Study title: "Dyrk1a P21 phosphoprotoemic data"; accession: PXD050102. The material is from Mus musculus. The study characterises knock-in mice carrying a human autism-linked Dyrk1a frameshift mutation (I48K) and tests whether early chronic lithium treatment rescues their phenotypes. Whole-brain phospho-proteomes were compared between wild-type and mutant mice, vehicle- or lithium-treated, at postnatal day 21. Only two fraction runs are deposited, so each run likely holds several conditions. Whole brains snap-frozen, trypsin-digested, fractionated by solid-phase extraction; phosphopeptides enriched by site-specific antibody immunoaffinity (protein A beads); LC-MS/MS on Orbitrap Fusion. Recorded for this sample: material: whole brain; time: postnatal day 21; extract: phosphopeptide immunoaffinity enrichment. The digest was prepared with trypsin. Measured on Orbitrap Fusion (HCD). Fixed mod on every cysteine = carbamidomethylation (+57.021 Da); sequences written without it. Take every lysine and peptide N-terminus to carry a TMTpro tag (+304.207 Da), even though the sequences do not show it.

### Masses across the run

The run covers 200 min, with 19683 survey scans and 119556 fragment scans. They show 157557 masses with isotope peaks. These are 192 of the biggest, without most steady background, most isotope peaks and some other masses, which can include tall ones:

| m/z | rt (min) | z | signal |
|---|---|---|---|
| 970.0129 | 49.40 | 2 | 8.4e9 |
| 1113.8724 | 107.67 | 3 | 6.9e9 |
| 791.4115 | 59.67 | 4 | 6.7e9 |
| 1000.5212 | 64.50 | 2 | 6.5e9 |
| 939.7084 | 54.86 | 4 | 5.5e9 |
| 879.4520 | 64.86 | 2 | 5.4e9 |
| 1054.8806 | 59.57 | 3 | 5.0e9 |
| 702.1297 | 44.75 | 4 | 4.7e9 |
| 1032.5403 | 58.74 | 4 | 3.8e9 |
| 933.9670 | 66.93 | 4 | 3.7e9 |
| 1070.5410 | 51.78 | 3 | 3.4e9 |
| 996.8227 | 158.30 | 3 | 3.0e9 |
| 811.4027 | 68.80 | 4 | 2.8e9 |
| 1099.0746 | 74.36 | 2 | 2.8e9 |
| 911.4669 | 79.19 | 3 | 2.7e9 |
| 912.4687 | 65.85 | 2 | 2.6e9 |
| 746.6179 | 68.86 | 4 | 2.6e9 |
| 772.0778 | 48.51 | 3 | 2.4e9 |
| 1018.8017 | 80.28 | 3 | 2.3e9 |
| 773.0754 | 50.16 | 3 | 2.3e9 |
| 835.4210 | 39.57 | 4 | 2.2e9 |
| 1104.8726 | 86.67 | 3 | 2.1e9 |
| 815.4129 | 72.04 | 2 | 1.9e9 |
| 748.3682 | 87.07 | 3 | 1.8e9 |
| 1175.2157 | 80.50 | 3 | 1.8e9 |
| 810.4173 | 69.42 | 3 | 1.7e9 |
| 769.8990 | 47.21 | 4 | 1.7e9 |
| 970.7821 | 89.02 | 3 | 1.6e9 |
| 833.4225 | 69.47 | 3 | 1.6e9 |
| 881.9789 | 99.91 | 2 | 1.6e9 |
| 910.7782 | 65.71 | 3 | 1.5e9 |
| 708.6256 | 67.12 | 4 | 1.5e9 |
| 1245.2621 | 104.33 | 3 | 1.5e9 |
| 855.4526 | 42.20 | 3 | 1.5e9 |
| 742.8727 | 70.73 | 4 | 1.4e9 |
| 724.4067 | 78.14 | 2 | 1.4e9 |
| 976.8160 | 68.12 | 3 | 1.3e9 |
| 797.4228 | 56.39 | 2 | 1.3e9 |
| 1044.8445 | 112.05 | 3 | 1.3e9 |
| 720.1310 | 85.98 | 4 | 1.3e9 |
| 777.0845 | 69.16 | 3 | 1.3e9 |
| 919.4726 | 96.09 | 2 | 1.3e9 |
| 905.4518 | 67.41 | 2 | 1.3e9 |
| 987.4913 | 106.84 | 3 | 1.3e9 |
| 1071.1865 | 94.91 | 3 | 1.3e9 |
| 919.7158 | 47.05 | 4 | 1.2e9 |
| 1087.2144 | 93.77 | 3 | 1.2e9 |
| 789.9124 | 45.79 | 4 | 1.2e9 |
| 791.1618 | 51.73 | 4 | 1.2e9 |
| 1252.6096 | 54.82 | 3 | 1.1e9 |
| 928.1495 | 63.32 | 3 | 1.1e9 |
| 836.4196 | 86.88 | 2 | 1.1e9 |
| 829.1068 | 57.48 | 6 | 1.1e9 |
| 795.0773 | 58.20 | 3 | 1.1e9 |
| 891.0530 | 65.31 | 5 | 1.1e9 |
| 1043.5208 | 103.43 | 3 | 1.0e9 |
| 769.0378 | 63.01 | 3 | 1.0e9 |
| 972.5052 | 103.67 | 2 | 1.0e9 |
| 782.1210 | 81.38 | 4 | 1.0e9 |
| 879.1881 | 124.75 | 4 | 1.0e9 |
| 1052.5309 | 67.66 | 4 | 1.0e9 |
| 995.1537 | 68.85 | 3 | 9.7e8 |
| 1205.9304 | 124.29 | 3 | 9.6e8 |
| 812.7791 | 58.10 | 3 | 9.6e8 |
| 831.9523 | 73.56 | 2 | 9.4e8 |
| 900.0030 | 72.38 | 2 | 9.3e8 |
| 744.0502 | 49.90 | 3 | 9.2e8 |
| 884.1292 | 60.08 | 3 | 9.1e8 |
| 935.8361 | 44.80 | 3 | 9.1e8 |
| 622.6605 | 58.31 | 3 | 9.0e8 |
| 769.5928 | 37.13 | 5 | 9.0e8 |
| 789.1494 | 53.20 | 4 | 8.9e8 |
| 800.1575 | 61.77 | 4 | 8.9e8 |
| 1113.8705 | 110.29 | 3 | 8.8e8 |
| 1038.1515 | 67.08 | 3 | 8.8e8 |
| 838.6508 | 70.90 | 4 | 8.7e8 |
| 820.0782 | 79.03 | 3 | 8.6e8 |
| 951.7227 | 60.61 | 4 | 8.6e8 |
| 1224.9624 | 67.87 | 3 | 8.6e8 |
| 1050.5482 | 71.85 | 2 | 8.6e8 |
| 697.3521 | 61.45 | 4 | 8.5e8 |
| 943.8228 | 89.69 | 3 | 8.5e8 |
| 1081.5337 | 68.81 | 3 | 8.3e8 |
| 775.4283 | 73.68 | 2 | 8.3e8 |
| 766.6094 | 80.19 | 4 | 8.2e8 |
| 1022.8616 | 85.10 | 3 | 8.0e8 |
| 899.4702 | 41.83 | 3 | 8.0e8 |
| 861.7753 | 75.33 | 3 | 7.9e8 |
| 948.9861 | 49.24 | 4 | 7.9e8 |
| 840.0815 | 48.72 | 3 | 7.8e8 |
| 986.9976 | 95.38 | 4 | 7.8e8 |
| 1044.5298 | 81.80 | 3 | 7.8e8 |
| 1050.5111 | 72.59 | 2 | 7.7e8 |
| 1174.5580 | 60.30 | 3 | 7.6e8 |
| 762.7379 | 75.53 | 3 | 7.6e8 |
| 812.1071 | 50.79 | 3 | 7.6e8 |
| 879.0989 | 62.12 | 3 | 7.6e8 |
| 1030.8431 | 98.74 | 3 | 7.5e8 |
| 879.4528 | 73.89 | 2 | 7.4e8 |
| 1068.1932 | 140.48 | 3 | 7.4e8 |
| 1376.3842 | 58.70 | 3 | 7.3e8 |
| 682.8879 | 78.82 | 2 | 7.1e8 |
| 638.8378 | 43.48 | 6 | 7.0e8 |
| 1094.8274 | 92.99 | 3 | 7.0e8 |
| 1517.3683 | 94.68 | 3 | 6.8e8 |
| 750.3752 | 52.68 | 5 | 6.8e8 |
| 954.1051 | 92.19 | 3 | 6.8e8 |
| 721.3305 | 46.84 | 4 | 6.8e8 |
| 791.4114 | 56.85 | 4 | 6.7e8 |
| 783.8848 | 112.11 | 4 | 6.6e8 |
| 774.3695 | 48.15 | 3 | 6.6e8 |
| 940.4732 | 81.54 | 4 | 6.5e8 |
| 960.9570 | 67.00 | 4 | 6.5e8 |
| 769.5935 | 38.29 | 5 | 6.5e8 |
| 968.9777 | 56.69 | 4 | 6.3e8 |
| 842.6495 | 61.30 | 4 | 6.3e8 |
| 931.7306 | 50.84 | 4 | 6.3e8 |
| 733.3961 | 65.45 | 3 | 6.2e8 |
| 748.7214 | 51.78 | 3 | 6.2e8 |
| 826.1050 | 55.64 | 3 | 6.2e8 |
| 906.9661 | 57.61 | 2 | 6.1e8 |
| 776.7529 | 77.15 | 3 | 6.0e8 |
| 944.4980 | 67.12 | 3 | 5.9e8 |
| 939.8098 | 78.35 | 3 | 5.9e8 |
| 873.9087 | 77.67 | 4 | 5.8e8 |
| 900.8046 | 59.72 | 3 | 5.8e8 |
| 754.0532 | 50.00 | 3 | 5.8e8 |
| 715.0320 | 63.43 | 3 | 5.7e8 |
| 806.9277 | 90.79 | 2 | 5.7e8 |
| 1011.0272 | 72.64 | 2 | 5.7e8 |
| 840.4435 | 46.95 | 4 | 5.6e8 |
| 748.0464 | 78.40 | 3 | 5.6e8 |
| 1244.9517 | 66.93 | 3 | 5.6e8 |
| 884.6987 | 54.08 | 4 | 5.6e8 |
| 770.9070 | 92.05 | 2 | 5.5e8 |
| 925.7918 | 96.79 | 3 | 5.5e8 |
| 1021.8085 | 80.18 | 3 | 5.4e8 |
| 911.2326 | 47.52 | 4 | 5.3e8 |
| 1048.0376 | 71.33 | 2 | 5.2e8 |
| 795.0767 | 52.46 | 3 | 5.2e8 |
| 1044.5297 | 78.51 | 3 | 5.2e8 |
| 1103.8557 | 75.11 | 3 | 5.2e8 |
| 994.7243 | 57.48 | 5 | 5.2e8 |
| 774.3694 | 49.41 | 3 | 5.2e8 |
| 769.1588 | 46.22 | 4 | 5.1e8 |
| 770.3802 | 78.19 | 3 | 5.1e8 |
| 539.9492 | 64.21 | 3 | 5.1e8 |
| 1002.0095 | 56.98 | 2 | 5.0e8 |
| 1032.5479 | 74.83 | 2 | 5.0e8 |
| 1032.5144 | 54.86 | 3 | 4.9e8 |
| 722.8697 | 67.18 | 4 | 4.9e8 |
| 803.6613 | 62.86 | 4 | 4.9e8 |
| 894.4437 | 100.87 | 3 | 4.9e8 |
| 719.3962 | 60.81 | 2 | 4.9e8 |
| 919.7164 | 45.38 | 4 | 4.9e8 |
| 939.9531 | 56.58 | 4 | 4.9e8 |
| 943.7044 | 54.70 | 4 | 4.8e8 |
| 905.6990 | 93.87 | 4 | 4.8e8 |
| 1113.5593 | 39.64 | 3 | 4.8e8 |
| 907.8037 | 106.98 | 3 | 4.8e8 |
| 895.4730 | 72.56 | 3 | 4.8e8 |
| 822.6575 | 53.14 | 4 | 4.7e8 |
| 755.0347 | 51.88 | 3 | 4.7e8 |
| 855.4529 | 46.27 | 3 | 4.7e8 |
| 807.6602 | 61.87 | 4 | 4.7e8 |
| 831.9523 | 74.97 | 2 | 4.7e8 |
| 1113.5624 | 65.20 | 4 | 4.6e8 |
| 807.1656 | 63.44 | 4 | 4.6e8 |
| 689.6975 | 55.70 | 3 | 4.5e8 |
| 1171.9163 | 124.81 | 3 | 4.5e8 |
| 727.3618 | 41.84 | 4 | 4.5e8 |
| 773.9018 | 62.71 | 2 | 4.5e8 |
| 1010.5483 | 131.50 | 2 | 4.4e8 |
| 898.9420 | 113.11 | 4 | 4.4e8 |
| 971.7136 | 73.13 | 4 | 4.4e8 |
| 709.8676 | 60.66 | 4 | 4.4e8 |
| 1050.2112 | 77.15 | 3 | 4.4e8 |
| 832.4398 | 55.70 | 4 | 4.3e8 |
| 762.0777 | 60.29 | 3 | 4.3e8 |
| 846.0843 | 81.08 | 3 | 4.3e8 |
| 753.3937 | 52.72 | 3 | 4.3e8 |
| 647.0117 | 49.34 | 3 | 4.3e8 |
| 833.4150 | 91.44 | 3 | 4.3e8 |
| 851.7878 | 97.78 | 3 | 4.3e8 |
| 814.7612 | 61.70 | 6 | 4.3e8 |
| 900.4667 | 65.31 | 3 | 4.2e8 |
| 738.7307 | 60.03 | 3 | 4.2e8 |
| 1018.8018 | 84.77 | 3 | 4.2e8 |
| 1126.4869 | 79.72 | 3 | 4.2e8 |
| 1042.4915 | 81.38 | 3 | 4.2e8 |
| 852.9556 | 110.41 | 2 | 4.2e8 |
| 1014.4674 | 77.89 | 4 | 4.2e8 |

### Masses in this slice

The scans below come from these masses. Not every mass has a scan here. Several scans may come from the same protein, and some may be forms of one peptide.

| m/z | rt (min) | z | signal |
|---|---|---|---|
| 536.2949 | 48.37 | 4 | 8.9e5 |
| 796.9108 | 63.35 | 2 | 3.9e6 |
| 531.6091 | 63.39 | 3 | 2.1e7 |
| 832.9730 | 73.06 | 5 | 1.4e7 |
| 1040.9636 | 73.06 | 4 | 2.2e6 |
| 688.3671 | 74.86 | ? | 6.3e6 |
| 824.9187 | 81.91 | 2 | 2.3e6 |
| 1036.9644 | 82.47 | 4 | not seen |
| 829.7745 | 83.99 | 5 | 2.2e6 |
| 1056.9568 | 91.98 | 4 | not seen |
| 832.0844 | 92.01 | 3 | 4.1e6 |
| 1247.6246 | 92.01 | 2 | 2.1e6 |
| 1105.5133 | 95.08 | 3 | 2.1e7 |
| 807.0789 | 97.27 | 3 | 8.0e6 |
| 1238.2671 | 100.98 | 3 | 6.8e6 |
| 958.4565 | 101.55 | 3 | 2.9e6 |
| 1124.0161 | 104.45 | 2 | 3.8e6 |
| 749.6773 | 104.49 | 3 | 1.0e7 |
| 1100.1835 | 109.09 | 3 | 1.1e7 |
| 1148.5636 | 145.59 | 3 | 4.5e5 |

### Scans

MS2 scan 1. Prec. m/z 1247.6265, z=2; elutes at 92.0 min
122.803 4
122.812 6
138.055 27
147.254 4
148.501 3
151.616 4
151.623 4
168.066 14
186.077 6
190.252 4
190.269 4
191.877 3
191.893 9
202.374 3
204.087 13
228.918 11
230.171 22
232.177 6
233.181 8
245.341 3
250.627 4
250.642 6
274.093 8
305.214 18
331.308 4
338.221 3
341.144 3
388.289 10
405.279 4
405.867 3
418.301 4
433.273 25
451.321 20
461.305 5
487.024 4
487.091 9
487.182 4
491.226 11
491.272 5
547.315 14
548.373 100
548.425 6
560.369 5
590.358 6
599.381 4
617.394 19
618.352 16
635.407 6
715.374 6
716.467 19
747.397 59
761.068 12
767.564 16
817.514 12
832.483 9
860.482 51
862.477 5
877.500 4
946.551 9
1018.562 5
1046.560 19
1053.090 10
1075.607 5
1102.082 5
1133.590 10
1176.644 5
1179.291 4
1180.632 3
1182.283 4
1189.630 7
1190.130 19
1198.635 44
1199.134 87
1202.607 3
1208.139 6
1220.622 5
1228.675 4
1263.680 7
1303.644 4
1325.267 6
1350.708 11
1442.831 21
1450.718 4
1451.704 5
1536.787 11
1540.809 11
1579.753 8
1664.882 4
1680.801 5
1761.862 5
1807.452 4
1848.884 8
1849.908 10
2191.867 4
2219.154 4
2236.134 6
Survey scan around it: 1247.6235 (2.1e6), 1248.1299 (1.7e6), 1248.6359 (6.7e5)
Ions assigned: 548.373 -> y2+ | 1199.134 -> precursor-H3PO4++ isotope | 747.397 -> b4+ | 860.482 -> b5+ | 1198.635 -> precursor-H3PO4++ | 433.273 -> b1+ | 451.321 -> y1+ | 716.467 -> y4-H3PO4+ | 1046.560 -> b6+ | 617.394 -> y3-H3PO4+ | 305.214 -> cleaved tag | 618.352 -> b3+ | 547.315 -> b2+ | 817.514 -> y5-H3PO4+ | 1536.787 -> y11-H3PO4+ | 1350.708 -> y10-H3PO4+ | 1133.590 -> b7+ | 832.483 -> a5+ | 946.551 -> y6-H3PO4+ | 1579.753 -> b11+ | 1848.884 -> b14-H3PO4+ | 1263.680 -> y9-H3PO4+ | 715.374 -> y3+ | 590.358 -> a3+ | 1176.644 -> y8-H3PO4+ | 1680.801 -> b12+ | 1075.607 -> y7-H3PO4+ | 1018.562 -> a6+ | 1220.622 -> b8+ | 1761.862 -> b13-H2O+ | 405.279 -> a1+ | 1450.718 -> b10+ | 1202.607 -> b8-H2O+
Leading candidate: QNAEIWSSTEETVS[Phospho]PK
How sure: 99%
Protein: Sorbin and SH3 domain-containing protein 2 (Sorbs2, Q3UTJ2)

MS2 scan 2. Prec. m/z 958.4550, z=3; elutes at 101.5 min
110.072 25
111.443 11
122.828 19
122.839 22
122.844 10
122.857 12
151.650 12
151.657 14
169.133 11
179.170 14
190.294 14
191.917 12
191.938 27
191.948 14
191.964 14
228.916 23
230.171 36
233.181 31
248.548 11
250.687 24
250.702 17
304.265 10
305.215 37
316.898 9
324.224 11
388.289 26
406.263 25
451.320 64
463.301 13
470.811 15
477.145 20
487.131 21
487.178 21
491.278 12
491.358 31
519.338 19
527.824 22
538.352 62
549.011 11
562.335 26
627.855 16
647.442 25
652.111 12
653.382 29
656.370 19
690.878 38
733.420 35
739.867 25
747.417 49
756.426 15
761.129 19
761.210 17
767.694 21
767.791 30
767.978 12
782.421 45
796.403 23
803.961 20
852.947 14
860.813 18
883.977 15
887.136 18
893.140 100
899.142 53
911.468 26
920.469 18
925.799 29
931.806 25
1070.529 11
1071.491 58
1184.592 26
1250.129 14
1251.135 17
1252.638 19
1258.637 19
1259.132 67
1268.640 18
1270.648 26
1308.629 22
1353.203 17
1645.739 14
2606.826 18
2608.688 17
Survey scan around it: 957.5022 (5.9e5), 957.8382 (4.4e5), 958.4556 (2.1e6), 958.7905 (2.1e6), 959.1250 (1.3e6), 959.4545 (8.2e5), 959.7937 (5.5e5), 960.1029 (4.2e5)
Ions assigned: 451.320 -> y1+ | 538.352 -> y2+ | 1071.491 -> y6+ | 782.421 -> y4+ | 305.215 -> cleaved tag | 653.382 -> y3+ | 925.799 -> precursor-H3PO4+++ | 562.335 -> b5-H3PO4++ | 911.468 -> y5+ | 1184.592 -> y7+ | 739.867 -> b8-H3PO4++ | 406.263 -> b1+ | 796.403 -> b9-H3PO4++ | 527.824 -> b4++ | 656.370 -> b7-H3PO4++ | 627.855 -> b6-H3PO4++ | 852.947 -> b10-H3PO4++ | 463.301 -> b3++
Leading candidate: TKSES[Phospho]MGS[Phospho]LLCEEDSK
How sure: 99%
Protein: Sorbin and SH3 domain-containing protein 2 (Sorbs2, Q3UTJ2)

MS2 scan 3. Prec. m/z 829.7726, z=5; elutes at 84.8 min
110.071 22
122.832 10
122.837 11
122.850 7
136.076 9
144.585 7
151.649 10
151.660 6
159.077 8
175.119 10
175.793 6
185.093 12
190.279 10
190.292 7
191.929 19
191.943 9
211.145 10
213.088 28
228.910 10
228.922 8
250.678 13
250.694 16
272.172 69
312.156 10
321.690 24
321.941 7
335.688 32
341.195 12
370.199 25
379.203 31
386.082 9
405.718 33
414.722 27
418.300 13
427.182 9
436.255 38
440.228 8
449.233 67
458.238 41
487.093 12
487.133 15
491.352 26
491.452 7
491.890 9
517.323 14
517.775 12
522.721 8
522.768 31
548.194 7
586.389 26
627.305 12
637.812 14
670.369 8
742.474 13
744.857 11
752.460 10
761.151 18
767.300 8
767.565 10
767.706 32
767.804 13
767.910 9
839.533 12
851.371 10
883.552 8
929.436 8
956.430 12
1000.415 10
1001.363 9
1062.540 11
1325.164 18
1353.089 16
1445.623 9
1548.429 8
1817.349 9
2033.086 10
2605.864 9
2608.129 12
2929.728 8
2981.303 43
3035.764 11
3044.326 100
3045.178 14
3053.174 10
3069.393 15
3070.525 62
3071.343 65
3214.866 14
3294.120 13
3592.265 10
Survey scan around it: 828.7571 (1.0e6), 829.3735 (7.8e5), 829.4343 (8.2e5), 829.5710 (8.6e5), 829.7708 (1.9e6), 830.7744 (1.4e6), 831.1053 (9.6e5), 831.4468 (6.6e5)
Ions assigned: 272.172 -> y2+ | 449.233 -> b6-H2O++ | 458.238 -> b6++ | 436.255 -> b1+ | 405.718 -> b5-H2O++ | 335.688 -> b3++ | 379.203 -> b4++ | 522.768 -> b7-H2O++ | 414.722 -> b5++ | 370.199 -> b4-H2O++ | 110.071 -> imm H | 637.812 -> b9++ | 341.195 -> y3-H2O+ | 1062.540 -> b7+ | 744.857 -> b11++ | 851.371 -> y7-NH3+ | 175.119 -> y1+ | 312.156 -> internal PDV | 136.076 -> imm Y | 427.182 -> internal PDVD | 670.369 -> b3+
Leading candidate: MPHSASFPDVDTTSNY[Phospho]HAQDYGSALSLQDHESPR
How sure: 30%
Competing matches: MPHSASFPDVDTTSNYHAQDY[Phospho]GSALSLQDHESPR, probability 30%; MPHSASFPDVDTTSNYHAQDYGSALSLQDHES[Phospho]PR, probability 25%; something unlisted, probability 15%
Protein: Sorbin and SH3 domain-containing protein 2 (Sorbs2, Q3UTJ2)

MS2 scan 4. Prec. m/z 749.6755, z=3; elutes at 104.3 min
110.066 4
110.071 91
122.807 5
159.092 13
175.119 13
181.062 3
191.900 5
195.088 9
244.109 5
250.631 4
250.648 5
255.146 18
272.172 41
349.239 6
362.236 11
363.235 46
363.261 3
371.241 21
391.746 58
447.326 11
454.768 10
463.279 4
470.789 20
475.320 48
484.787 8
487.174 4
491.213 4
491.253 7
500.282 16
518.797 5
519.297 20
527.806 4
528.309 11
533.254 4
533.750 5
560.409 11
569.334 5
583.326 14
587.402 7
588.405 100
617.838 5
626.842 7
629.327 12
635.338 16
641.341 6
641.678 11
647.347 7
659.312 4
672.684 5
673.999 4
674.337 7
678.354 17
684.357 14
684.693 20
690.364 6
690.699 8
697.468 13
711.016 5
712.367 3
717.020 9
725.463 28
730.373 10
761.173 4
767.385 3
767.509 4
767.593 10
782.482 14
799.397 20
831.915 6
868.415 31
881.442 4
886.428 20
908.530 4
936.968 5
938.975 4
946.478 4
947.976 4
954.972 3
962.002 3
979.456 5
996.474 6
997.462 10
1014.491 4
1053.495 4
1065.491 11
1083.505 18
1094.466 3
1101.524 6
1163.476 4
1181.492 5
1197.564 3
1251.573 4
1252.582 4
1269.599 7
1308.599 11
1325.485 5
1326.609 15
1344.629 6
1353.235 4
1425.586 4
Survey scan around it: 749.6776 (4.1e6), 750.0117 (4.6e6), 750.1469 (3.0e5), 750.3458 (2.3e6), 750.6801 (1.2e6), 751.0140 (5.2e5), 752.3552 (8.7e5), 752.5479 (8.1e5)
Ions assigned: 588.405 -> b3+ | 110.071 -> imm H | 391.746 -> b5++ | 475.320 -> b2+ | 363.235 -> b4++ | 272.172 -> y2+ | 725.463 -> b4+ | 371.241 -> y3+ | 799.397 -> y7-H3PO4+ | 886.428 -> y8-H3PO4+ | 519.297 -> b7-H3PO4++ | 255.146 -> y2-NH3+ | 500.282 -> y4+ | 782.482 -> b5+ | 583.326 -> b8-H3PO4++ | 697.468 -> a4+ | 175.119 -> y1+ | 159.092 -> imm W | 629.327 -> y5+ | 362.236 -> b1+ | 560.409 -> a3+ | 447.326 -> a2+ | 730.373 -> y6+ | 717.020 -> precursor-H3PO4+++ | 195.088 -> internal HG | 484.787 -> b6++ | 626.842 -> b9-H3PO4++ | 250.648 -> y4++ | 1181.492 -> y10-H3PO4+ | 244.109 -> internal GW | 1014.491 -> y9-H3PO4+ | 712.367 -> y6-H2O+
Leading candidate: GLLHGWS[Phospho]QSS[Phospho]TEEVPR
How sure: 95%
Protein: Sorbin and SH3 domain-containing protein 2 (Sorbs2, Q3UTJ2)

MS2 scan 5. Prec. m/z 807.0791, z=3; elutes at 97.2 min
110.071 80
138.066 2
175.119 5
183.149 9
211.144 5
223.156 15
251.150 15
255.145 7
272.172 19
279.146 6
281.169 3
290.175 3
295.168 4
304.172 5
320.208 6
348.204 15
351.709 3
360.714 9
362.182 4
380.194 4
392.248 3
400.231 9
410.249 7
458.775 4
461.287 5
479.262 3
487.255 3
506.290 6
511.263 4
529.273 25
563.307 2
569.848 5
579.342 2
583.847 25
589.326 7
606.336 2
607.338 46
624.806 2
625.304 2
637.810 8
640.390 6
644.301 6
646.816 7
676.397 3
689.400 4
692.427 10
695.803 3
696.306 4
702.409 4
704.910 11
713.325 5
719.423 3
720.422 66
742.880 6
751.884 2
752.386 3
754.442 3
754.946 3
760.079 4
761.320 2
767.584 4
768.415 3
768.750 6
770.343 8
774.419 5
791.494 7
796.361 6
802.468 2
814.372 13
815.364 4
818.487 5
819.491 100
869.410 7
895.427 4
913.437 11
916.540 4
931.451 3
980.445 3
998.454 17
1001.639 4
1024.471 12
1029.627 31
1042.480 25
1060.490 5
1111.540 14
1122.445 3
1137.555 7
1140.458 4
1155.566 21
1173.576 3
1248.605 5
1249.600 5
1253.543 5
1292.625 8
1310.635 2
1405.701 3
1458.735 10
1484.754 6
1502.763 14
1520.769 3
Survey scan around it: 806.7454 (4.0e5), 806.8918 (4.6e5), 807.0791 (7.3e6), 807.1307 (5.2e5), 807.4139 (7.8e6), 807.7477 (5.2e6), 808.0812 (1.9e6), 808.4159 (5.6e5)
Ions assigned: 819.491 -> b5+ | 110.071 -> imm H | 720.422 -> b4+ | 607.338 -> b3+ | 1029.627 -> b7+ | 529.273 -> y4+ | 583.847 -> b8++ | 1042.480 -> y9-H3PO4+ | 1155.566 -> y10-H3PO4+ | 272.172 -> y2+ | 348.204 -> internal PIH | 251.150 -> internal IH | 223.156 -> internal IH-CO | 1502.763 -> y13-H3PO4+ | 814.372 -> y7-H3PO4+ | 704.910 -> b10++ | 913.437 -> y8-H3PO4+ | 692.427 -> a4+ | 183.149 -> internal PI-CO | 400.231 -> y3+ | 1292.625 -> y11-H3PO4+ | 646.816 -> y11-H3PO4++ | 255.145 -> y2-NH3+ | 589.326 -> b3-H2O+ | 791.494 -> a5+ | 640.390 -> b9++ | 506.290 -> b2+ | 644.301 -> y5+ | 713.325 -> y6-H3PO4+ | 1253.543 -> y10+ | 175.119 -> y1+ | 774.419 -> precursor-H3PO4+++ | 211.144 -> internal PI | 461.287 -> internal PIHI | 696.306 -> y11++ isotope | 916.540 -> b6+ | 362.182 -> internal HIE-H2O | 1140.458 -> y9+ | 380.194 -> internal HIE | 511.263 -> y4-H2O+ | 689.400 -> internal PIHIEV | 702.409 -> b4-H2O+ | 1001.639 -> a7+ | 1122.445 -> y9-H2O+ | 754.946 -> b11++ isotope | 752.386 -> y13-H3PO4++ isotope | 1405.701 -> y12-H3PO4+ | 754.442 -> b11++ | 479.262 -> internal HIEV | 392.248 -> b1+ | 695.803 -> y11++ | 751.884 -> y13-H3PO4++ | 579.342 -> a3+ | 802.468 -> b5-NH3+
Leading candidate: SNTLVPIHIEVTS[Phospho]DEQPR
How sure: 90%
Competing matches: SNTLVPIHIEVT[Phospho]SDEQPR, probability 5%
Protein: Sorbin and SH3 domain-containing protein 2 (Sorbs2, Q3UTJ2)

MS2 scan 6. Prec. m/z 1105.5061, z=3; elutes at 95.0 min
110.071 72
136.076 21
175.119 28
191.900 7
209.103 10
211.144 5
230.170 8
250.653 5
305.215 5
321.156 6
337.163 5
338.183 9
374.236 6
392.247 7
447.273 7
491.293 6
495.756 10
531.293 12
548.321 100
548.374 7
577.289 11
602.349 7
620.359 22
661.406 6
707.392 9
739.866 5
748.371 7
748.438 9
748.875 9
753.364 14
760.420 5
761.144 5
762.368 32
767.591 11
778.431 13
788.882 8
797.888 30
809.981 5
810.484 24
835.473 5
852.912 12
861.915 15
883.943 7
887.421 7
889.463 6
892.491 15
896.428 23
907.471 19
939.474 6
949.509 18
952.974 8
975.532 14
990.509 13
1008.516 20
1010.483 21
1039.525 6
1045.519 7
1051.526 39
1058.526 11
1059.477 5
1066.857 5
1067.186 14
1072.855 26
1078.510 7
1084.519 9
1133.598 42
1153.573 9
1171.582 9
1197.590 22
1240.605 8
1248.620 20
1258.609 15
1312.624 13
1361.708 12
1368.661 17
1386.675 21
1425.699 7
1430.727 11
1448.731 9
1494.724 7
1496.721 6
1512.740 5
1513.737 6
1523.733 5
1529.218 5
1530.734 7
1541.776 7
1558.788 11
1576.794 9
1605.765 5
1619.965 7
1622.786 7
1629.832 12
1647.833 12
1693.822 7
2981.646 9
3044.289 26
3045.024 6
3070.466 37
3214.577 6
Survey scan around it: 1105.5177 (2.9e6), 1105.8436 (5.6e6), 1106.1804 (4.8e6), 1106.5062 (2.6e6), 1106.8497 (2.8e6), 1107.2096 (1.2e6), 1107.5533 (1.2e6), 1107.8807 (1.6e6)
Ions assigned: 548.321 -> y4+ | 110.071 -> imm H | 1133.598 -> y11-CH4SO+ | 762.368 -> b11++ | 797.888 -> b12++ | 175.119 -> y1+ | 1072.855 -> precursor-H3PO4+++ | 896.428 -> b14-H3PO4++ | 1197.590 -> y11+ | 620.359 -> b3+ | 136.076 -> imm Y | 1386.675 -> b10+ | 1010.483 -> b16-H3PO4++ | 1008.516 -> b7+ | 1248.620 -> y12-CH4SO+ | 907.471 -> b6+ | 1368.661 -> b10-H2O+ | 892.491 -> y8+ | 861.915 -> b13++ | 1258.609 -> b9+ | 753.364 -> b11-H2O++ | 975.532 -> y9-CH4SO+ | 778.431 -> b5+ | 1312.624 -> y12+ | 990.509 -> b7-H2O+ | 1361.708 -> y13-CH4SO+ | 531.293 -> y4-NH3+ | 852.912 -> b13-H2O++ | 209.103 -> internal HA | 1153.573 -> b8-H2O+ | 707.392 -> b4+ | 748.438 -> y6+ | 338.183 -> y2+ | 1171.582 -> b8+ | 788.882 -> b12-H2O++ | 1240.605 -> b9-H2O+ | 952.974 -> b15-H3PO4++ | 1622.786 -> y15-H3PO4+ | 1494.724 -> y14-H3PO4+ | 1693.822 -> y16-H3PO4+ | 392.247 -> b1+ | 602.349 -> b3-H2O+ | 1425.699 -> y13+ | 661.406 -> y5+ | 1039.525 -> y9+ | 889.463 -> b6-H2O+ | 321.156 -> y2-NH3+ | 305.215 -> cleaved tag | 1523.733 -> b11+ | 1059.477 -> b16++ | 835.473 -> y7+ | 337.163 -> internal QHA | 211.144 -> internal IP | 760.420 -> b5-H2O+
Leading candidate: SLDSAETYSQHAQS[Phospho]LDGTM[Oxidation]GSSIPLYR
How sure: 99%
Protein: Sorbin and SH3 domain-containing protein 2 (Sorbs2, Q3UTJ2)

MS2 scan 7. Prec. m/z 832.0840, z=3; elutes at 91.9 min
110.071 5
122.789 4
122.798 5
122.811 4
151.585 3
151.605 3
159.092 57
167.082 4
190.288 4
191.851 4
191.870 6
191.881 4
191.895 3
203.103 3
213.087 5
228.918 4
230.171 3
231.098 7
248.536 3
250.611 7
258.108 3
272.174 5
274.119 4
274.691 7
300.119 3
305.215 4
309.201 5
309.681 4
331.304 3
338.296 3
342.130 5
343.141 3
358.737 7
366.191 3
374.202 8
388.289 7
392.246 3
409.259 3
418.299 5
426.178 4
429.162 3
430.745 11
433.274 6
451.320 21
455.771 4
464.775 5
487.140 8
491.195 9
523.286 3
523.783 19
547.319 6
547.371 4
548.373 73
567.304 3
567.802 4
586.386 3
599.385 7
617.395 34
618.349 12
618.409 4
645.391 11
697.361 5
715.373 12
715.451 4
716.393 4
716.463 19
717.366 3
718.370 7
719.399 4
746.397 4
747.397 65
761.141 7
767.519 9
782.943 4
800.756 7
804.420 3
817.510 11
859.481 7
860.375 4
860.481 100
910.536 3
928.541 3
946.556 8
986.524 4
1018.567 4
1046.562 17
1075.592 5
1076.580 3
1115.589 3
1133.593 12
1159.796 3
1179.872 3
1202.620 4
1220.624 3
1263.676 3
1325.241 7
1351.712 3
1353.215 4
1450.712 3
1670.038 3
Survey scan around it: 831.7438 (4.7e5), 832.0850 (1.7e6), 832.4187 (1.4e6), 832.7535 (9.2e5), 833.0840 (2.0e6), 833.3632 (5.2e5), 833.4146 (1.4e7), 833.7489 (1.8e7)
The same neutral mass as scan 1, in a different charge state and at about the same time. Recurring here: that scan's b5+, b6+, b7+, b8+, b10+, y1+, y2+ and y3+.
Ions assigned: 860.481 -> b5+ | 548.373 -> y2+ | 747.397 -> b4+ | 159.092 -> imm W | 617.395 -> y3-H3PO4+ | 451.320 -> y1+ | 716.463 -> y4-H3PO4+ | 1046.562 -> b6+ | 618.349 -> b3+ | 715.373 -> y3+ | 1133.593 -> b7+ | 817.510 -> y5-H3PO4+ | 946.556 -> y6-H3PO4+ | 231.098 -> internal TE | 358.737 -> y4-H3PO4++ | 274.691 -> y2++ | 433.274 -> b1+ | 547.319 -> b2+ | 1075.592 -> y7-H3PO4+ | 309.201 -> y3-H3PO4++ | 697.361 -> y3-H2O+ | 213.087 -> internal TE-H2O | 719.399 -> a4+ | 305.215 -> cleaved tag | 1202.620 -> b8-H2O+ | 274.119 -> internal WS | 1018.567 -> a6+ | 409.259 -> y5-H3PO4++ | 1263.676 -> y9-H3PO4+ | 1115.589 -> b7-H2O+ | 1220.624 -> b8+ | 1450.712 -> b10+ | 203.103 -> internal TE-CO
Leading candidate: QNAEIWSSTEETVS[Phospho]PK
How sure: 99%
Protein: Sorbin and SH3 domain-containing protein 2 (Sorbs2, Q3UTJ2)

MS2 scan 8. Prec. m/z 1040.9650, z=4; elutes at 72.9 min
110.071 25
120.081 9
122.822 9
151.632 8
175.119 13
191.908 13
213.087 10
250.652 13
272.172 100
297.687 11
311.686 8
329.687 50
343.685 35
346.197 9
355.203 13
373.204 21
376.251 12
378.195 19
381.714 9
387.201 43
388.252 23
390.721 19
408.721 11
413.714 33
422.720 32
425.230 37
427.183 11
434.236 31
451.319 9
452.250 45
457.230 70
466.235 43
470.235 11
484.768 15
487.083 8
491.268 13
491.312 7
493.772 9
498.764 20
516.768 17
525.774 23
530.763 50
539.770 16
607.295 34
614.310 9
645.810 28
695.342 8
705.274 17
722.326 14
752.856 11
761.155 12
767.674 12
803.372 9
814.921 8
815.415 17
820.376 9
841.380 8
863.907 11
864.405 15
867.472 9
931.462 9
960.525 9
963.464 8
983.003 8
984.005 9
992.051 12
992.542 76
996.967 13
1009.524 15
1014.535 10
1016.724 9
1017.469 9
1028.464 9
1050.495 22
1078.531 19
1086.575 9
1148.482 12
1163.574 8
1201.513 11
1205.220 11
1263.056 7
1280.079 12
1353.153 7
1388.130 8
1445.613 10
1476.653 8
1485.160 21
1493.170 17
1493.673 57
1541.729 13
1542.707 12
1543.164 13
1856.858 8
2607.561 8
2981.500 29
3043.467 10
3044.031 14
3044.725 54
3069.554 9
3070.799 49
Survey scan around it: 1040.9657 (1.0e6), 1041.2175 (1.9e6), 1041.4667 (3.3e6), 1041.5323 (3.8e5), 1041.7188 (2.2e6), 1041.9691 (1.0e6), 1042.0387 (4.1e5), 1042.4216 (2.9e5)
Ions assigned: 272.172 -> y2+ | 457.230 -> b6-H2O++ | 1493.673 -> y27-H3PO4++ isotope | 530.763 -> b7-H2O++ | 452.250 -> b1+ | 466.235 -> b6++ | 387.201 -> b4++ | 343.685 -> b3++ | 607.295 -> y5-H3PO4+ | 413.714 -> b5-H2O++ | 422.720 -> b5++ | 645.810 -> b9++ | 110.071 -> imm H | 1050.495 -> y9-H3PO4+ | 1078.531 -> b7+ | 378.195 -> b4-H2O++ | 1493.170 -> y27-H3PO4++ | 705.274 -> y5+ | 539.770 -> b7++ | 722.326 -> y6-H3PO4+ | 1541.729 -> y14-H3PO4+ | 996.967 -> y18-H3PO4++ | 175.119 -> y1+ | 1280.079 -> y23-H3PO4++ | 1148.482 -> y9+ | 470.235 -> y4-H3PO4+ | 427.183 -> internal PDVD | 752.856 -> b11++ | 213.087 -> internal PD | 1014.535 -> b7-CH4SO+ | 931.462 -> b6+ | 120.081 -> imm F | 841.380 -> b20+++ | 695.342 -> b10++ | 1476.653 -> y13+ | 1163.574 -> y10-H3PO4+ | 963.464 -> y8-H3PO4+
Leading candidate: M[Oxidation]PHSASFPDVDTTSNYHAQDYGSALSLQDHES[Phospho]PR
How sure: 99%
Protein: Sorbin and SH3 domain-containing protein 2 (Sorbs2, Q3UTJ2)

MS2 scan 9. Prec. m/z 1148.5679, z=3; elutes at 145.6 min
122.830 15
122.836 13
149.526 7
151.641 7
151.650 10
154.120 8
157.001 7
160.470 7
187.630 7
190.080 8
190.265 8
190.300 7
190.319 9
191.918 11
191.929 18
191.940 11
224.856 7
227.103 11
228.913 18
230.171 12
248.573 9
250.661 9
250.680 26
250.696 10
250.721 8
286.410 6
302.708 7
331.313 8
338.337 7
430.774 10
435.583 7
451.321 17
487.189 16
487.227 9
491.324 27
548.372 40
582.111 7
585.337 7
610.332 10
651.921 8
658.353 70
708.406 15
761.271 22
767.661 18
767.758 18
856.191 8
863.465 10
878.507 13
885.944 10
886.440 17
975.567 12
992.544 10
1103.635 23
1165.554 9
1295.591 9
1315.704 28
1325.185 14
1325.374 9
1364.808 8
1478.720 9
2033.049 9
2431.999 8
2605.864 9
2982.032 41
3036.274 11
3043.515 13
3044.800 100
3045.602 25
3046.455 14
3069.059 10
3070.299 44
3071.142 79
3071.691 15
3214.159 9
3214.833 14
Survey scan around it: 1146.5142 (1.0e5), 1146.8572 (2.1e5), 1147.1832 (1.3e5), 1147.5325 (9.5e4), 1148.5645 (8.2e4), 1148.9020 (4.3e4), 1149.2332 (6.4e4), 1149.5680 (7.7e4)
Ions assigned: 658.353 -> y9++ | 548.372 -> y2+ | 1315.704 -> y9+ | 451.321 -> y1+ | 708.406 -> y3+ | 878.507 -> y5+ | 863.465 -> b5+ | 1295.591 -> b9+
Leading candidate: SM[Oxidation]PNLGDEMLS[Phospho]PITLEPPQN[Deamidated]GLCPK
How sure: 60%
Competing matches: SM[Oxidation]PNLGDEMLS[Phospho]PITLEPPQ[Deamidated]NGLCPK, probability 25%
Protein: Sorbin and SH3 domain-containing protein 2 (Sorbs2, Q3UTJ2)

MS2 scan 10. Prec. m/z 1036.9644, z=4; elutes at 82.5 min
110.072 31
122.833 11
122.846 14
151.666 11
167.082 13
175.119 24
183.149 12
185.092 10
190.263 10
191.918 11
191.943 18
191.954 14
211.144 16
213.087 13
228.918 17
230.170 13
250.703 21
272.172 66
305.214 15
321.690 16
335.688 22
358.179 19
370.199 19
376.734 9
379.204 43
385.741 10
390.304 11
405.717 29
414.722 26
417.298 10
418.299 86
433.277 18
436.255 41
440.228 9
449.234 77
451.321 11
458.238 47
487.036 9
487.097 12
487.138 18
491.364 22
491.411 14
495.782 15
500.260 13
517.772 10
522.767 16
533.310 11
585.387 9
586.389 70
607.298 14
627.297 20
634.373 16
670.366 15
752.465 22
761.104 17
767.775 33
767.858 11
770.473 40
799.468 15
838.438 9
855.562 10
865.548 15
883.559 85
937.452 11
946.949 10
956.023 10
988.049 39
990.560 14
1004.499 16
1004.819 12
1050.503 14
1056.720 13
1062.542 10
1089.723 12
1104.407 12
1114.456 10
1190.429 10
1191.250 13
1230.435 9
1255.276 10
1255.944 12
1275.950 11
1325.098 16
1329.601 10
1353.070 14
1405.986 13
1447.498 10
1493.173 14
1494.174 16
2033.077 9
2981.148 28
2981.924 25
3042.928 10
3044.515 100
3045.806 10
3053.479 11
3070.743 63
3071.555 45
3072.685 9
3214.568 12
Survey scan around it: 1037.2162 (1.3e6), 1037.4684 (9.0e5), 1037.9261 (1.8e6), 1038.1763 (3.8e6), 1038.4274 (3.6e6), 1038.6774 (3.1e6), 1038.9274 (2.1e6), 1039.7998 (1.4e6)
Relative to scan 8, this peptide measures about 16.00 Da lighter. Shared peaks include that scan's y1+ and y2+. Moved by the same mass, divided by the ion's charge: scan 8's b1+ to 436.255, b3++ to 335.688, b4++ to 379.204, b5++ to 414.722, b6++ to 458.238.
Ions assigned: 449.234 -> b6-H2O++ | 272.172 -> y2+ | 458.238 -> b6++ | 379.204 -> b4++ | 436.255 -> b1+ | 110.072 -> imm H | 405.717 -> b5-H2O++ | 414.722 -> b5++ | 175.119 -> y1+ | 335.688 -> b3++ | 370.199 -> b4-H2O++ | 522.767 -> b7-H2O++ | 305.214 -> cleaved tag | 670.366 -> b3+ | 607.298 -> y5-H3PO4+ | 1493.173 -> y27-H3PO4++ | 1050.503 -> y9-H3PO4+ | 533.310 -> b2+ | 1062.542 -> b7+
Leading candidate: MPHSASFPDVDTTSNYHAQDYGSALSLQDHES[Phospho]PR
How sure: 90%
Protein: Sorbin and SH3 domain-containing protein 2 (Sorbs2, Q3UTJ2)

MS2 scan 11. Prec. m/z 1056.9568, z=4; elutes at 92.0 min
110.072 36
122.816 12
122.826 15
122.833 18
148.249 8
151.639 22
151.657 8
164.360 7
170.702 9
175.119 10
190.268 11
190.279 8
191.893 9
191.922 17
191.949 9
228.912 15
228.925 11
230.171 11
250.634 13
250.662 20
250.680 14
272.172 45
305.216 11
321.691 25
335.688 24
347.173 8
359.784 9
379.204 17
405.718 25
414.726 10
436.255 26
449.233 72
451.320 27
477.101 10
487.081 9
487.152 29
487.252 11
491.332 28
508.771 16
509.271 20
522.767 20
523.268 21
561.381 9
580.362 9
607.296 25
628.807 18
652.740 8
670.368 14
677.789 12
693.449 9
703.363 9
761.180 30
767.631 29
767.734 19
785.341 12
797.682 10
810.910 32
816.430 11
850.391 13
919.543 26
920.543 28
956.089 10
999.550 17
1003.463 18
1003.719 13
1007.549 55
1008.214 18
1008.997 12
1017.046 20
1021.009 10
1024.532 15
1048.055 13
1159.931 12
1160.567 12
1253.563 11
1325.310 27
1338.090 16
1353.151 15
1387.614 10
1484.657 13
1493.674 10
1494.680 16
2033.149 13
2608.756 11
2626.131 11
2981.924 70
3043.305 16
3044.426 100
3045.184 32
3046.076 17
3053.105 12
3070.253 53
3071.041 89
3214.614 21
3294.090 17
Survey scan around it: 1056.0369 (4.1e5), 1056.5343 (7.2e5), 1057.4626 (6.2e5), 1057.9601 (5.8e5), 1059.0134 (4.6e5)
Against scan 10, the neutral mass is about 79.97 Da heavier. Shared peaks include that scan's b1+, b3+, b3++, b4++, b5++, y1+ and y2+.
Ions assigned: 449.233 -> b6-H3PO4++ | 272.172 -> y2+ | 110.072 -> imm H | 436.255 -> b1+ | 405.718 -> b5-H2O++ | 607.296 -> y5-H3PO4+ | 335.688 -> b3++ | 523.268 -> b7-H3PO4++ isotope | 522.767 -> b7-H3PO4++ | 628.807 -> b9-H3PO4++ | 379.204 -> b4++ | 670.368 -> b3+ | 677.789 -> b9++ | 305.216 -> cleaved tag | 175.119 -> y1+ | 414.726 -> b5++
Leading candidate: MPHSAS[Phospho]FPDVDTTSNYHAQDYGSALSLQDHES[Phospho]PR
How sure: 80%
Competing matches: MPHS[Phospho]ASFPDVDTTSNYHAQDYGSALSLQDHES[Phospho]PR, probability 10%; something unlisted, probability 10%
Protein: Sorbin and SH3 domain-containing protein 2 (Sorbs2, Q3UTJ2)

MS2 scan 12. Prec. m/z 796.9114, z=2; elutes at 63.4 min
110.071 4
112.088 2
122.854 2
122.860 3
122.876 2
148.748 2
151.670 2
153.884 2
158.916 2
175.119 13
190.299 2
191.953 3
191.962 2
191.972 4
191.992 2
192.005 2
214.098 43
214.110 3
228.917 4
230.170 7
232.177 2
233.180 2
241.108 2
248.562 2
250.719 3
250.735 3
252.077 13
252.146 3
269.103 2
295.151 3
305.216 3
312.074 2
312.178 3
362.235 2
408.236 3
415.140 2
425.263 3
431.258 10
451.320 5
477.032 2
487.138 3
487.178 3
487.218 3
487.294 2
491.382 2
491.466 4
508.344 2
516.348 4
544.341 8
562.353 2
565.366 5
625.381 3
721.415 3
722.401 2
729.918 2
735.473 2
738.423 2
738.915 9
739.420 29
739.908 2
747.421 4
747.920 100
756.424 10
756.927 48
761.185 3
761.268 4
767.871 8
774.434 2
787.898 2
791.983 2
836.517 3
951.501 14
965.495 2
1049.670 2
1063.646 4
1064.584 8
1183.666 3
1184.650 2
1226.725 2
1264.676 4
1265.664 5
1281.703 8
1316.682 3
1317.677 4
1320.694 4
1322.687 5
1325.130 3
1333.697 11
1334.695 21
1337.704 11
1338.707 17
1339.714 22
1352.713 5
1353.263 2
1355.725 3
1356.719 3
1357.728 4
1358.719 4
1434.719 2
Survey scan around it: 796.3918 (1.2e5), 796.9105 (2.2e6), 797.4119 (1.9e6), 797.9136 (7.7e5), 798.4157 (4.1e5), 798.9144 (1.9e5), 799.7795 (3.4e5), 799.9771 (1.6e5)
Ions assigned: 747.920 -> precursor-H3PO4++ | 739.420 -> y6+ | 951.501 -> y8+ | 175.119 -> y1+ | 431.258 -> b2-H3PO4+ | 756.424 -> b5-H3PO4+ | 1064.584 -> y9+ | 544.341 -> b3-H3PO4+ | 110.071 -> imm H | 1183.666 -> b9-H3PO4+ | 305.216 -> cleaved tag | 425.263 -> y3+ | 295.151 -> y2-NH3+ | 408.236 -> y3-NH3+ | 312.178 -> y2+ | 721.415 -> y6-H2O+ | 625.381 -> y5+ | 362.235 -> b1+ | 787.898 -> precursor-H2O++ | 722.401 -> y6-NH3+ | 112.088 -> imm R-NH3
Leading candidate: GS[Phospho]LPDNSILHR
How sure: 99%
Protein: Sorbin and SH3 domain-containing protein 2 (Sorbs2, Q3UTJ2)

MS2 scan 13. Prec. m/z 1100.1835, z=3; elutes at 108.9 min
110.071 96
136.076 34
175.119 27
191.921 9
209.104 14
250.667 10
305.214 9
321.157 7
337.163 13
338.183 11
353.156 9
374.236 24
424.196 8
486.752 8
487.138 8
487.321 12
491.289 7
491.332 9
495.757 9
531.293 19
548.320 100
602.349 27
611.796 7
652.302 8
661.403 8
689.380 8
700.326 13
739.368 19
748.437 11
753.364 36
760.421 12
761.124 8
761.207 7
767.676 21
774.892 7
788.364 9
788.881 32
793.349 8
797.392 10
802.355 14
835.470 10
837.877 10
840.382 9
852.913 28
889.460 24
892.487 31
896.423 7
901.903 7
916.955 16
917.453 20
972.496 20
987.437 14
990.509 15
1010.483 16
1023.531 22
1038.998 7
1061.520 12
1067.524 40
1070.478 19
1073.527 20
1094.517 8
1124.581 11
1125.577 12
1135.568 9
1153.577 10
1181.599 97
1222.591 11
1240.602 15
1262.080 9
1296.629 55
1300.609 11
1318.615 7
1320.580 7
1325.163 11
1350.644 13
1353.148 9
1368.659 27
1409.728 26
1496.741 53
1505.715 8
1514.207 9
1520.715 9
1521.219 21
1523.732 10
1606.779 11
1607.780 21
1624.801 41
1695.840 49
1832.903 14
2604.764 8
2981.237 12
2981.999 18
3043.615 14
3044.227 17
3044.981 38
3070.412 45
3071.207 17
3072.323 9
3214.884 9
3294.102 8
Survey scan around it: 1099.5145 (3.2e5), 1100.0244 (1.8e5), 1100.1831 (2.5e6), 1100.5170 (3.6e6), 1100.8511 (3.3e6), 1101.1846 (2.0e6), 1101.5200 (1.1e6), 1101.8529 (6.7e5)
Compared with scan 6, this peptide measures about 15.97 Da lighter. Shared peaks include that scan's y1+, y2+, y4+, y5+, y6+, y7+ and y8+. Moved by the same mass: that scan's y11+ to 1181.599, y12+ to 1296.629.
Ions assigned: 548.320 -> y4+ | 1181.599 -> y11+ | 110.071 -> imm H | 1296.629 -> y12+ | 1496.741 -> y14+ | 1695.840 -> y16+ | 1624.801 -> y15+ | 1067.524 -> precursor-H3PO4+++ | 753.364 -> b11-H3PO4++ | 136.076 -> imm Y | 788.881 -> b12-H3PO4++ | 892.487 -> y8+ | 852.913 -> b13-H3PO4++ | 602.349 -> b3-H3PO4+ | 175.119 -> y1+ | 1368.659 -> b10-H3PO4+ | 889.460 -> b6-H3PO4+ | 1023.531 -> y9+ | 1607.780 -> y15-NH3+ | 917.453 -> y17++ isotope | 531.293 -> y4-NH3+ | 1070.478 -> b7-H2O+ | 1010.483 -> b16-H3PO4++ | 916.955 -> y17++ | 990.509 -> b7-H3PO4+ | 1240.602 -> b9-H3PO4+ | 209.104 -> internal HA | 1832.903 -> y17+ | 987.437 -> b6+ | 802.355 -> b11++ | 337.163 -> internal QHA | 700.326 -> b3+ | 760.421 -> b5-H3PO4+ | 1125.577 -> y10+ isotope | 487.321 -> b2-H3PO4+ | 1124.581 -> y10+ | 748.437 -> y6+ | 338.183 -> y2+ | 1153.577 -> b8-H3PO4+ | 835.470 -> y7+ | 837.877 -> b12++ | 305.214 -> cleaved tag | 353.156 -> internal SQH | 840.382 -> b5-H2O+ | 1094.517 -> precursor-NH3+++ | 689.380 -> b4-H3PO4+ | 661.403 -> y5+ | 793.349 -> b11-H2O++ | 424.196 -> internal SQHA | 1505.715 -> b11-H3PO4+ | 896.423 -> b14-H3PO4++ | 901.903 -> b13++ | 321.157 -> y2-NH3+ | 1320.580 -> b9-H2O+ | 1038.998 -> b17-H3PO4++
Leading candidate: S[Phospho]LDSAETYSQHAQSLDGTMGSSIPLYR
How sure: 99%
Protein: Sorbin and SH3 domain-containing protein 2 (Sorbs2, Q3UTJ2)

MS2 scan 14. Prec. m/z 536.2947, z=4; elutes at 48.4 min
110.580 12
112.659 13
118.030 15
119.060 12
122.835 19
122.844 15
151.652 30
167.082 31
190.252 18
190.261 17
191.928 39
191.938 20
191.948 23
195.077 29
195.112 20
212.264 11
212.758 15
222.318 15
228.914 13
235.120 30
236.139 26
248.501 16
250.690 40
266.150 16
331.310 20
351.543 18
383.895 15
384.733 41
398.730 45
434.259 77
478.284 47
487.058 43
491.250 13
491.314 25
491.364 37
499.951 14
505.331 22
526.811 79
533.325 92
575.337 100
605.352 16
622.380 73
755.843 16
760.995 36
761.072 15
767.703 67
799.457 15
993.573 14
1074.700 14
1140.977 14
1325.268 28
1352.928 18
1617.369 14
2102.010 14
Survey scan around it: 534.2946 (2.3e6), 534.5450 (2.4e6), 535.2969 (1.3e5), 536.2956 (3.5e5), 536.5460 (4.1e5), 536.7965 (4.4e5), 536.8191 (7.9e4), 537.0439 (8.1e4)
Ions assigned: 575.337 -> y10++ | 533.325 -> b2+ | 526.811 -> y9++ | 434.259 -> b1+ | 622.380 -> y5+ | 478.284 -> y8++ | 505.331 -> a2+ | 351.543 -> y9+++ | 605.352 -> y5-NH3+ | 383.895 -> y10+++
Leading candidate: EVPS[Phospho]PVPPPHVPPRPR
How sure: 90%
Protein: Sorbin and SH3 domain-containing protein 2 (Sorbs2, Q3UTJ2)

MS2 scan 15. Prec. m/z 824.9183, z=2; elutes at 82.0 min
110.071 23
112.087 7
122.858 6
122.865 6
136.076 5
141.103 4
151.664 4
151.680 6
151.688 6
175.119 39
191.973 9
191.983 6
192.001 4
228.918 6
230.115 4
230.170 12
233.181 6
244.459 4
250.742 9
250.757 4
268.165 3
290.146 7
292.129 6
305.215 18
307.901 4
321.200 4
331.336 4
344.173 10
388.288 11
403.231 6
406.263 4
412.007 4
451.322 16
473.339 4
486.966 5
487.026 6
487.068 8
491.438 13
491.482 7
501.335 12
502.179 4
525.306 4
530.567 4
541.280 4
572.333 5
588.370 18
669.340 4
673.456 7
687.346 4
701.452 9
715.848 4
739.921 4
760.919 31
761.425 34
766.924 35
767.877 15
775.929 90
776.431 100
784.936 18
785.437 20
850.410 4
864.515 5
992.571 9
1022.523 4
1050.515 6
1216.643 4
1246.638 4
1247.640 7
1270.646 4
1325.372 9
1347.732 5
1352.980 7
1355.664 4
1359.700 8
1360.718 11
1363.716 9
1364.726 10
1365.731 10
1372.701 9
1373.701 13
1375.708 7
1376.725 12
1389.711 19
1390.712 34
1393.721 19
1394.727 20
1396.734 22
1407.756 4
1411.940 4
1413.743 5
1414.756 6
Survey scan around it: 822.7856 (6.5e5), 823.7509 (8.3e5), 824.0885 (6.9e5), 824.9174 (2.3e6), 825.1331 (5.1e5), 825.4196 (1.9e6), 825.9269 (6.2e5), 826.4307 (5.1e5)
Ions assigned: 776.431 -> precursor-H3PO4++ isotope | 775.929 -> precursor-H3PO4++ | 175.119 -> y1+ | 588.370 -> b3+ | 305.215 -> cleaved tag | 501.335 -> b2+ | 344.173 -> y6-H3PO4++ | 701.452 -> b4+ | 992.571 -> b6+ | 1359.700 -> b9+ | 112.087 -> imm R-NH3 | 673.456 -> a4+ | 290.146 -> y2+ | 403.231 -> y3+ | 1050.515 -> y9-H3PO4+ | 864.515 -> b5+ | 136.076 -> imm Y | 473.339 -> a2+ | 687.346 -> y6-H3PO4+ | 850.410 -> y7-H3PO4+
Leading candidate: PVSIYQSS[Phospho]IDR
How sure: 50%
Competing matches: PVSIYQS[Phospho]SIDR, probability 50%
Protein: Sorbin and SH3 domain-containing protein 2 (Sorbs2, Q3UTJ2)

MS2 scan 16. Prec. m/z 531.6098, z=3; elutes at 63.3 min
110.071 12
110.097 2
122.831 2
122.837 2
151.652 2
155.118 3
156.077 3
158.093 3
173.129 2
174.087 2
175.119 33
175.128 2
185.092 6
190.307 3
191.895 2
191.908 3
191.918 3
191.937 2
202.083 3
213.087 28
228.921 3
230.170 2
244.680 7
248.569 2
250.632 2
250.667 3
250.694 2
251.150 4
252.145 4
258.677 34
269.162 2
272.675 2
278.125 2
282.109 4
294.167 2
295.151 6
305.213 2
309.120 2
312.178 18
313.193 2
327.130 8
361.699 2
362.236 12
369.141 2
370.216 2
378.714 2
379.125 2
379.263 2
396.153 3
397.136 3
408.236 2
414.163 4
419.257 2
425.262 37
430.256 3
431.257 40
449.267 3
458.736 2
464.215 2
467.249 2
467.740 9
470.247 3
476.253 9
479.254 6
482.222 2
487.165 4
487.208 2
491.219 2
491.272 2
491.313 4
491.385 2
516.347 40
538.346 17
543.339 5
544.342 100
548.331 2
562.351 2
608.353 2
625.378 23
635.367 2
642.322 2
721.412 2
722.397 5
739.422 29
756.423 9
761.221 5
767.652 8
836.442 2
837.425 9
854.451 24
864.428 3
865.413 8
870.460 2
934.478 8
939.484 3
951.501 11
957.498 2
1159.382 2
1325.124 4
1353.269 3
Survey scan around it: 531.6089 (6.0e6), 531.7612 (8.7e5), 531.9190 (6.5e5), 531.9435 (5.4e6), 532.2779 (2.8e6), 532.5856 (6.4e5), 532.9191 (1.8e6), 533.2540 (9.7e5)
Same neutral mass as scan 12, in a different charge state and at about the same time. Recurring here: scan 12's b1+, y1+, y2+, y3+, y5+, y6+ and y8+.
Ions assigned: 544.342 -> b3-H3PO4+ | 431.257 -> b2-H3PO4+ | 425.262 -> y3+ | 175.119 -> y1+ | 739.422 -> y6+ | 213.087 -> internal PD | 854.451 -> y7+ | 625.378 -> y5+ | 312.178 -> y2+ | 538.346 -> y4+ | 362.236 -> b1+ | 110.071 -> imm H | 951.501 -> y8+ | 476.253 -> y8++ | 467.740 -> y8-NH3++ | 756.423 -> b5-H3PO4+ | 837.425 -> y7-NH3+ | 934.478 -> y8-NH3+ | 327.130 -> internal PDN | 185.092 -> internal PD-CO | 295.151 -> y2-NH3+ | 722.397 -> y6-NH3+ | 414.163 -> internal PDNS | 251.150 -> internal LH | 202.083 -> internal NS | 158.093 -> y1-NH3+ | 467.249 -> y8-H2O++ | 408.236 -> y3-NH3+ | 370.216 -> y6++ | 836.442 -> y7-H2O+ | 721.412 -> y6-H2O+ | 305.213 -> cleaved tag | 870.460 -> b6-H3PO4+ | 957.498 -> b7-H3PO4+ | 642.322 -> b3+ | 174.087 -> internal NS-CO | 313.193 -> y5++ | 361.699 -> y6-NH3++ | 294.167 -> y2-H2O+ | 608.353 -> y5-NH3+
Leading candidate: GS[Phospho]LPDNSILHR
How sure: 99%
Protein: Sorbin and SH3 domain-containing protein 2 (Sorbs2, Q3UTJ2)

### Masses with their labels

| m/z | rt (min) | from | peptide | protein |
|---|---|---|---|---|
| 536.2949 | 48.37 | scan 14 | EVPS[Phospho]PVPPPHVPPRPR | Sorbs2 |
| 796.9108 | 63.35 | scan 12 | GS[Phospho]LPDNSILHR | Sorbs2 |
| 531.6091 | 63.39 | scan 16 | GS[Phospho]LPDNSILHR | Sorbs2 |
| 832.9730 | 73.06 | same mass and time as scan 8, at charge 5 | M[Oxidation]PHSASFPDVDTTSNYHAQDYGSALSLQDHES[Phospho]PR | Sorbs2 |
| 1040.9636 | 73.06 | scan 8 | M[Oxidation]PHSASFPDVDTTSNYHAQDYGSALSLQDHES[Phospho]PR | Sorbs2 |
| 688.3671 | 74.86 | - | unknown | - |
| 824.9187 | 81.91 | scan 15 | PVSIYQSS[Phospho]IDR (site uncertain) | Sorbs2 |
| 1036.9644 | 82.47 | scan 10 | MPHSASFPDVDTTSNYHAQDYGSALSLQDHES[Phospho]PR | Sorbs2 |
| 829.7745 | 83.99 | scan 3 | MPHSASFPDVDTTSNY[Phospho]HAQDYGSALSLQDHESPR (site uncertain) | Sorbs2 |
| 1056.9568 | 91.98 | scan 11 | MPHSAS[Phospho]FPDVDTTSNYHAQDYGSALSLQDHES[Phospho]PR (site uncertain) | Sorbs2 |
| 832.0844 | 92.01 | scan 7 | QNAEIWSSTEETVS[Phospho]PK | Sorbs2 |
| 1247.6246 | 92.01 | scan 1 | QNAEIWSSTEETVS[Phospho]PK | Sorbs2 |
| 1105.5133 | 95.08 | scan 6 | SLDSAETYSQHAQS[Phospho]LDGTM[Oxidation]GSSIPLYR | Sorbs2 |
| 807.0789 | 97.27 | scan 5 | SNTLVPIHIEVTS[Phospho]DEQPR (site uncertain) | Sorbs2 |
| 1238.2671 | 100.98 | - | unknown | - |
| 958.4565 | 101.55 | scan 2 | TKSES[Phospho]MGS[Phospho]LLCEEDSK | Sorbs2 |
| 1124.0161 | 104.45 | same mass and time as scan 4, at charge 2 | GLLHGWS[Phospho]QSS[Phospho]TEEVPR | Sorbs2 |
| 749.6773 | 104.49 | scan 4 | GLLHGWS[Phospho]QSS[Phospho]TEEVPR | Sorbs2 |
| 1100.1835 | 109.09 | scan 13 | S[Phospho]LDSAETYSQHAQSLDGTMGSSIPLYR | Sorbs2 |
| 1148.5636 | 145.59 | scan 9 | SM[Oxidation]PNLGDEMLS[Phospho]PITLEPPQN[Deamidated]GLCPK (uncertain) | Sorbs2 |

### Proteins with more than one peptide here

- Scans 1, 2, 3, 4, 5, 6, 7, 8, 9, 10, 11, 12, 13, 14, 15 and 16: 10 peptides of Sorbin and SH3 domain-containing protein 2 (Sorbs2, Q3UTJ2). These scans cover residues 130-156, 248-263, 308-318, 443-458, 480-495, 568-583, 602-626, 653-670, 828-838 and 887-920 of its 1180 residues.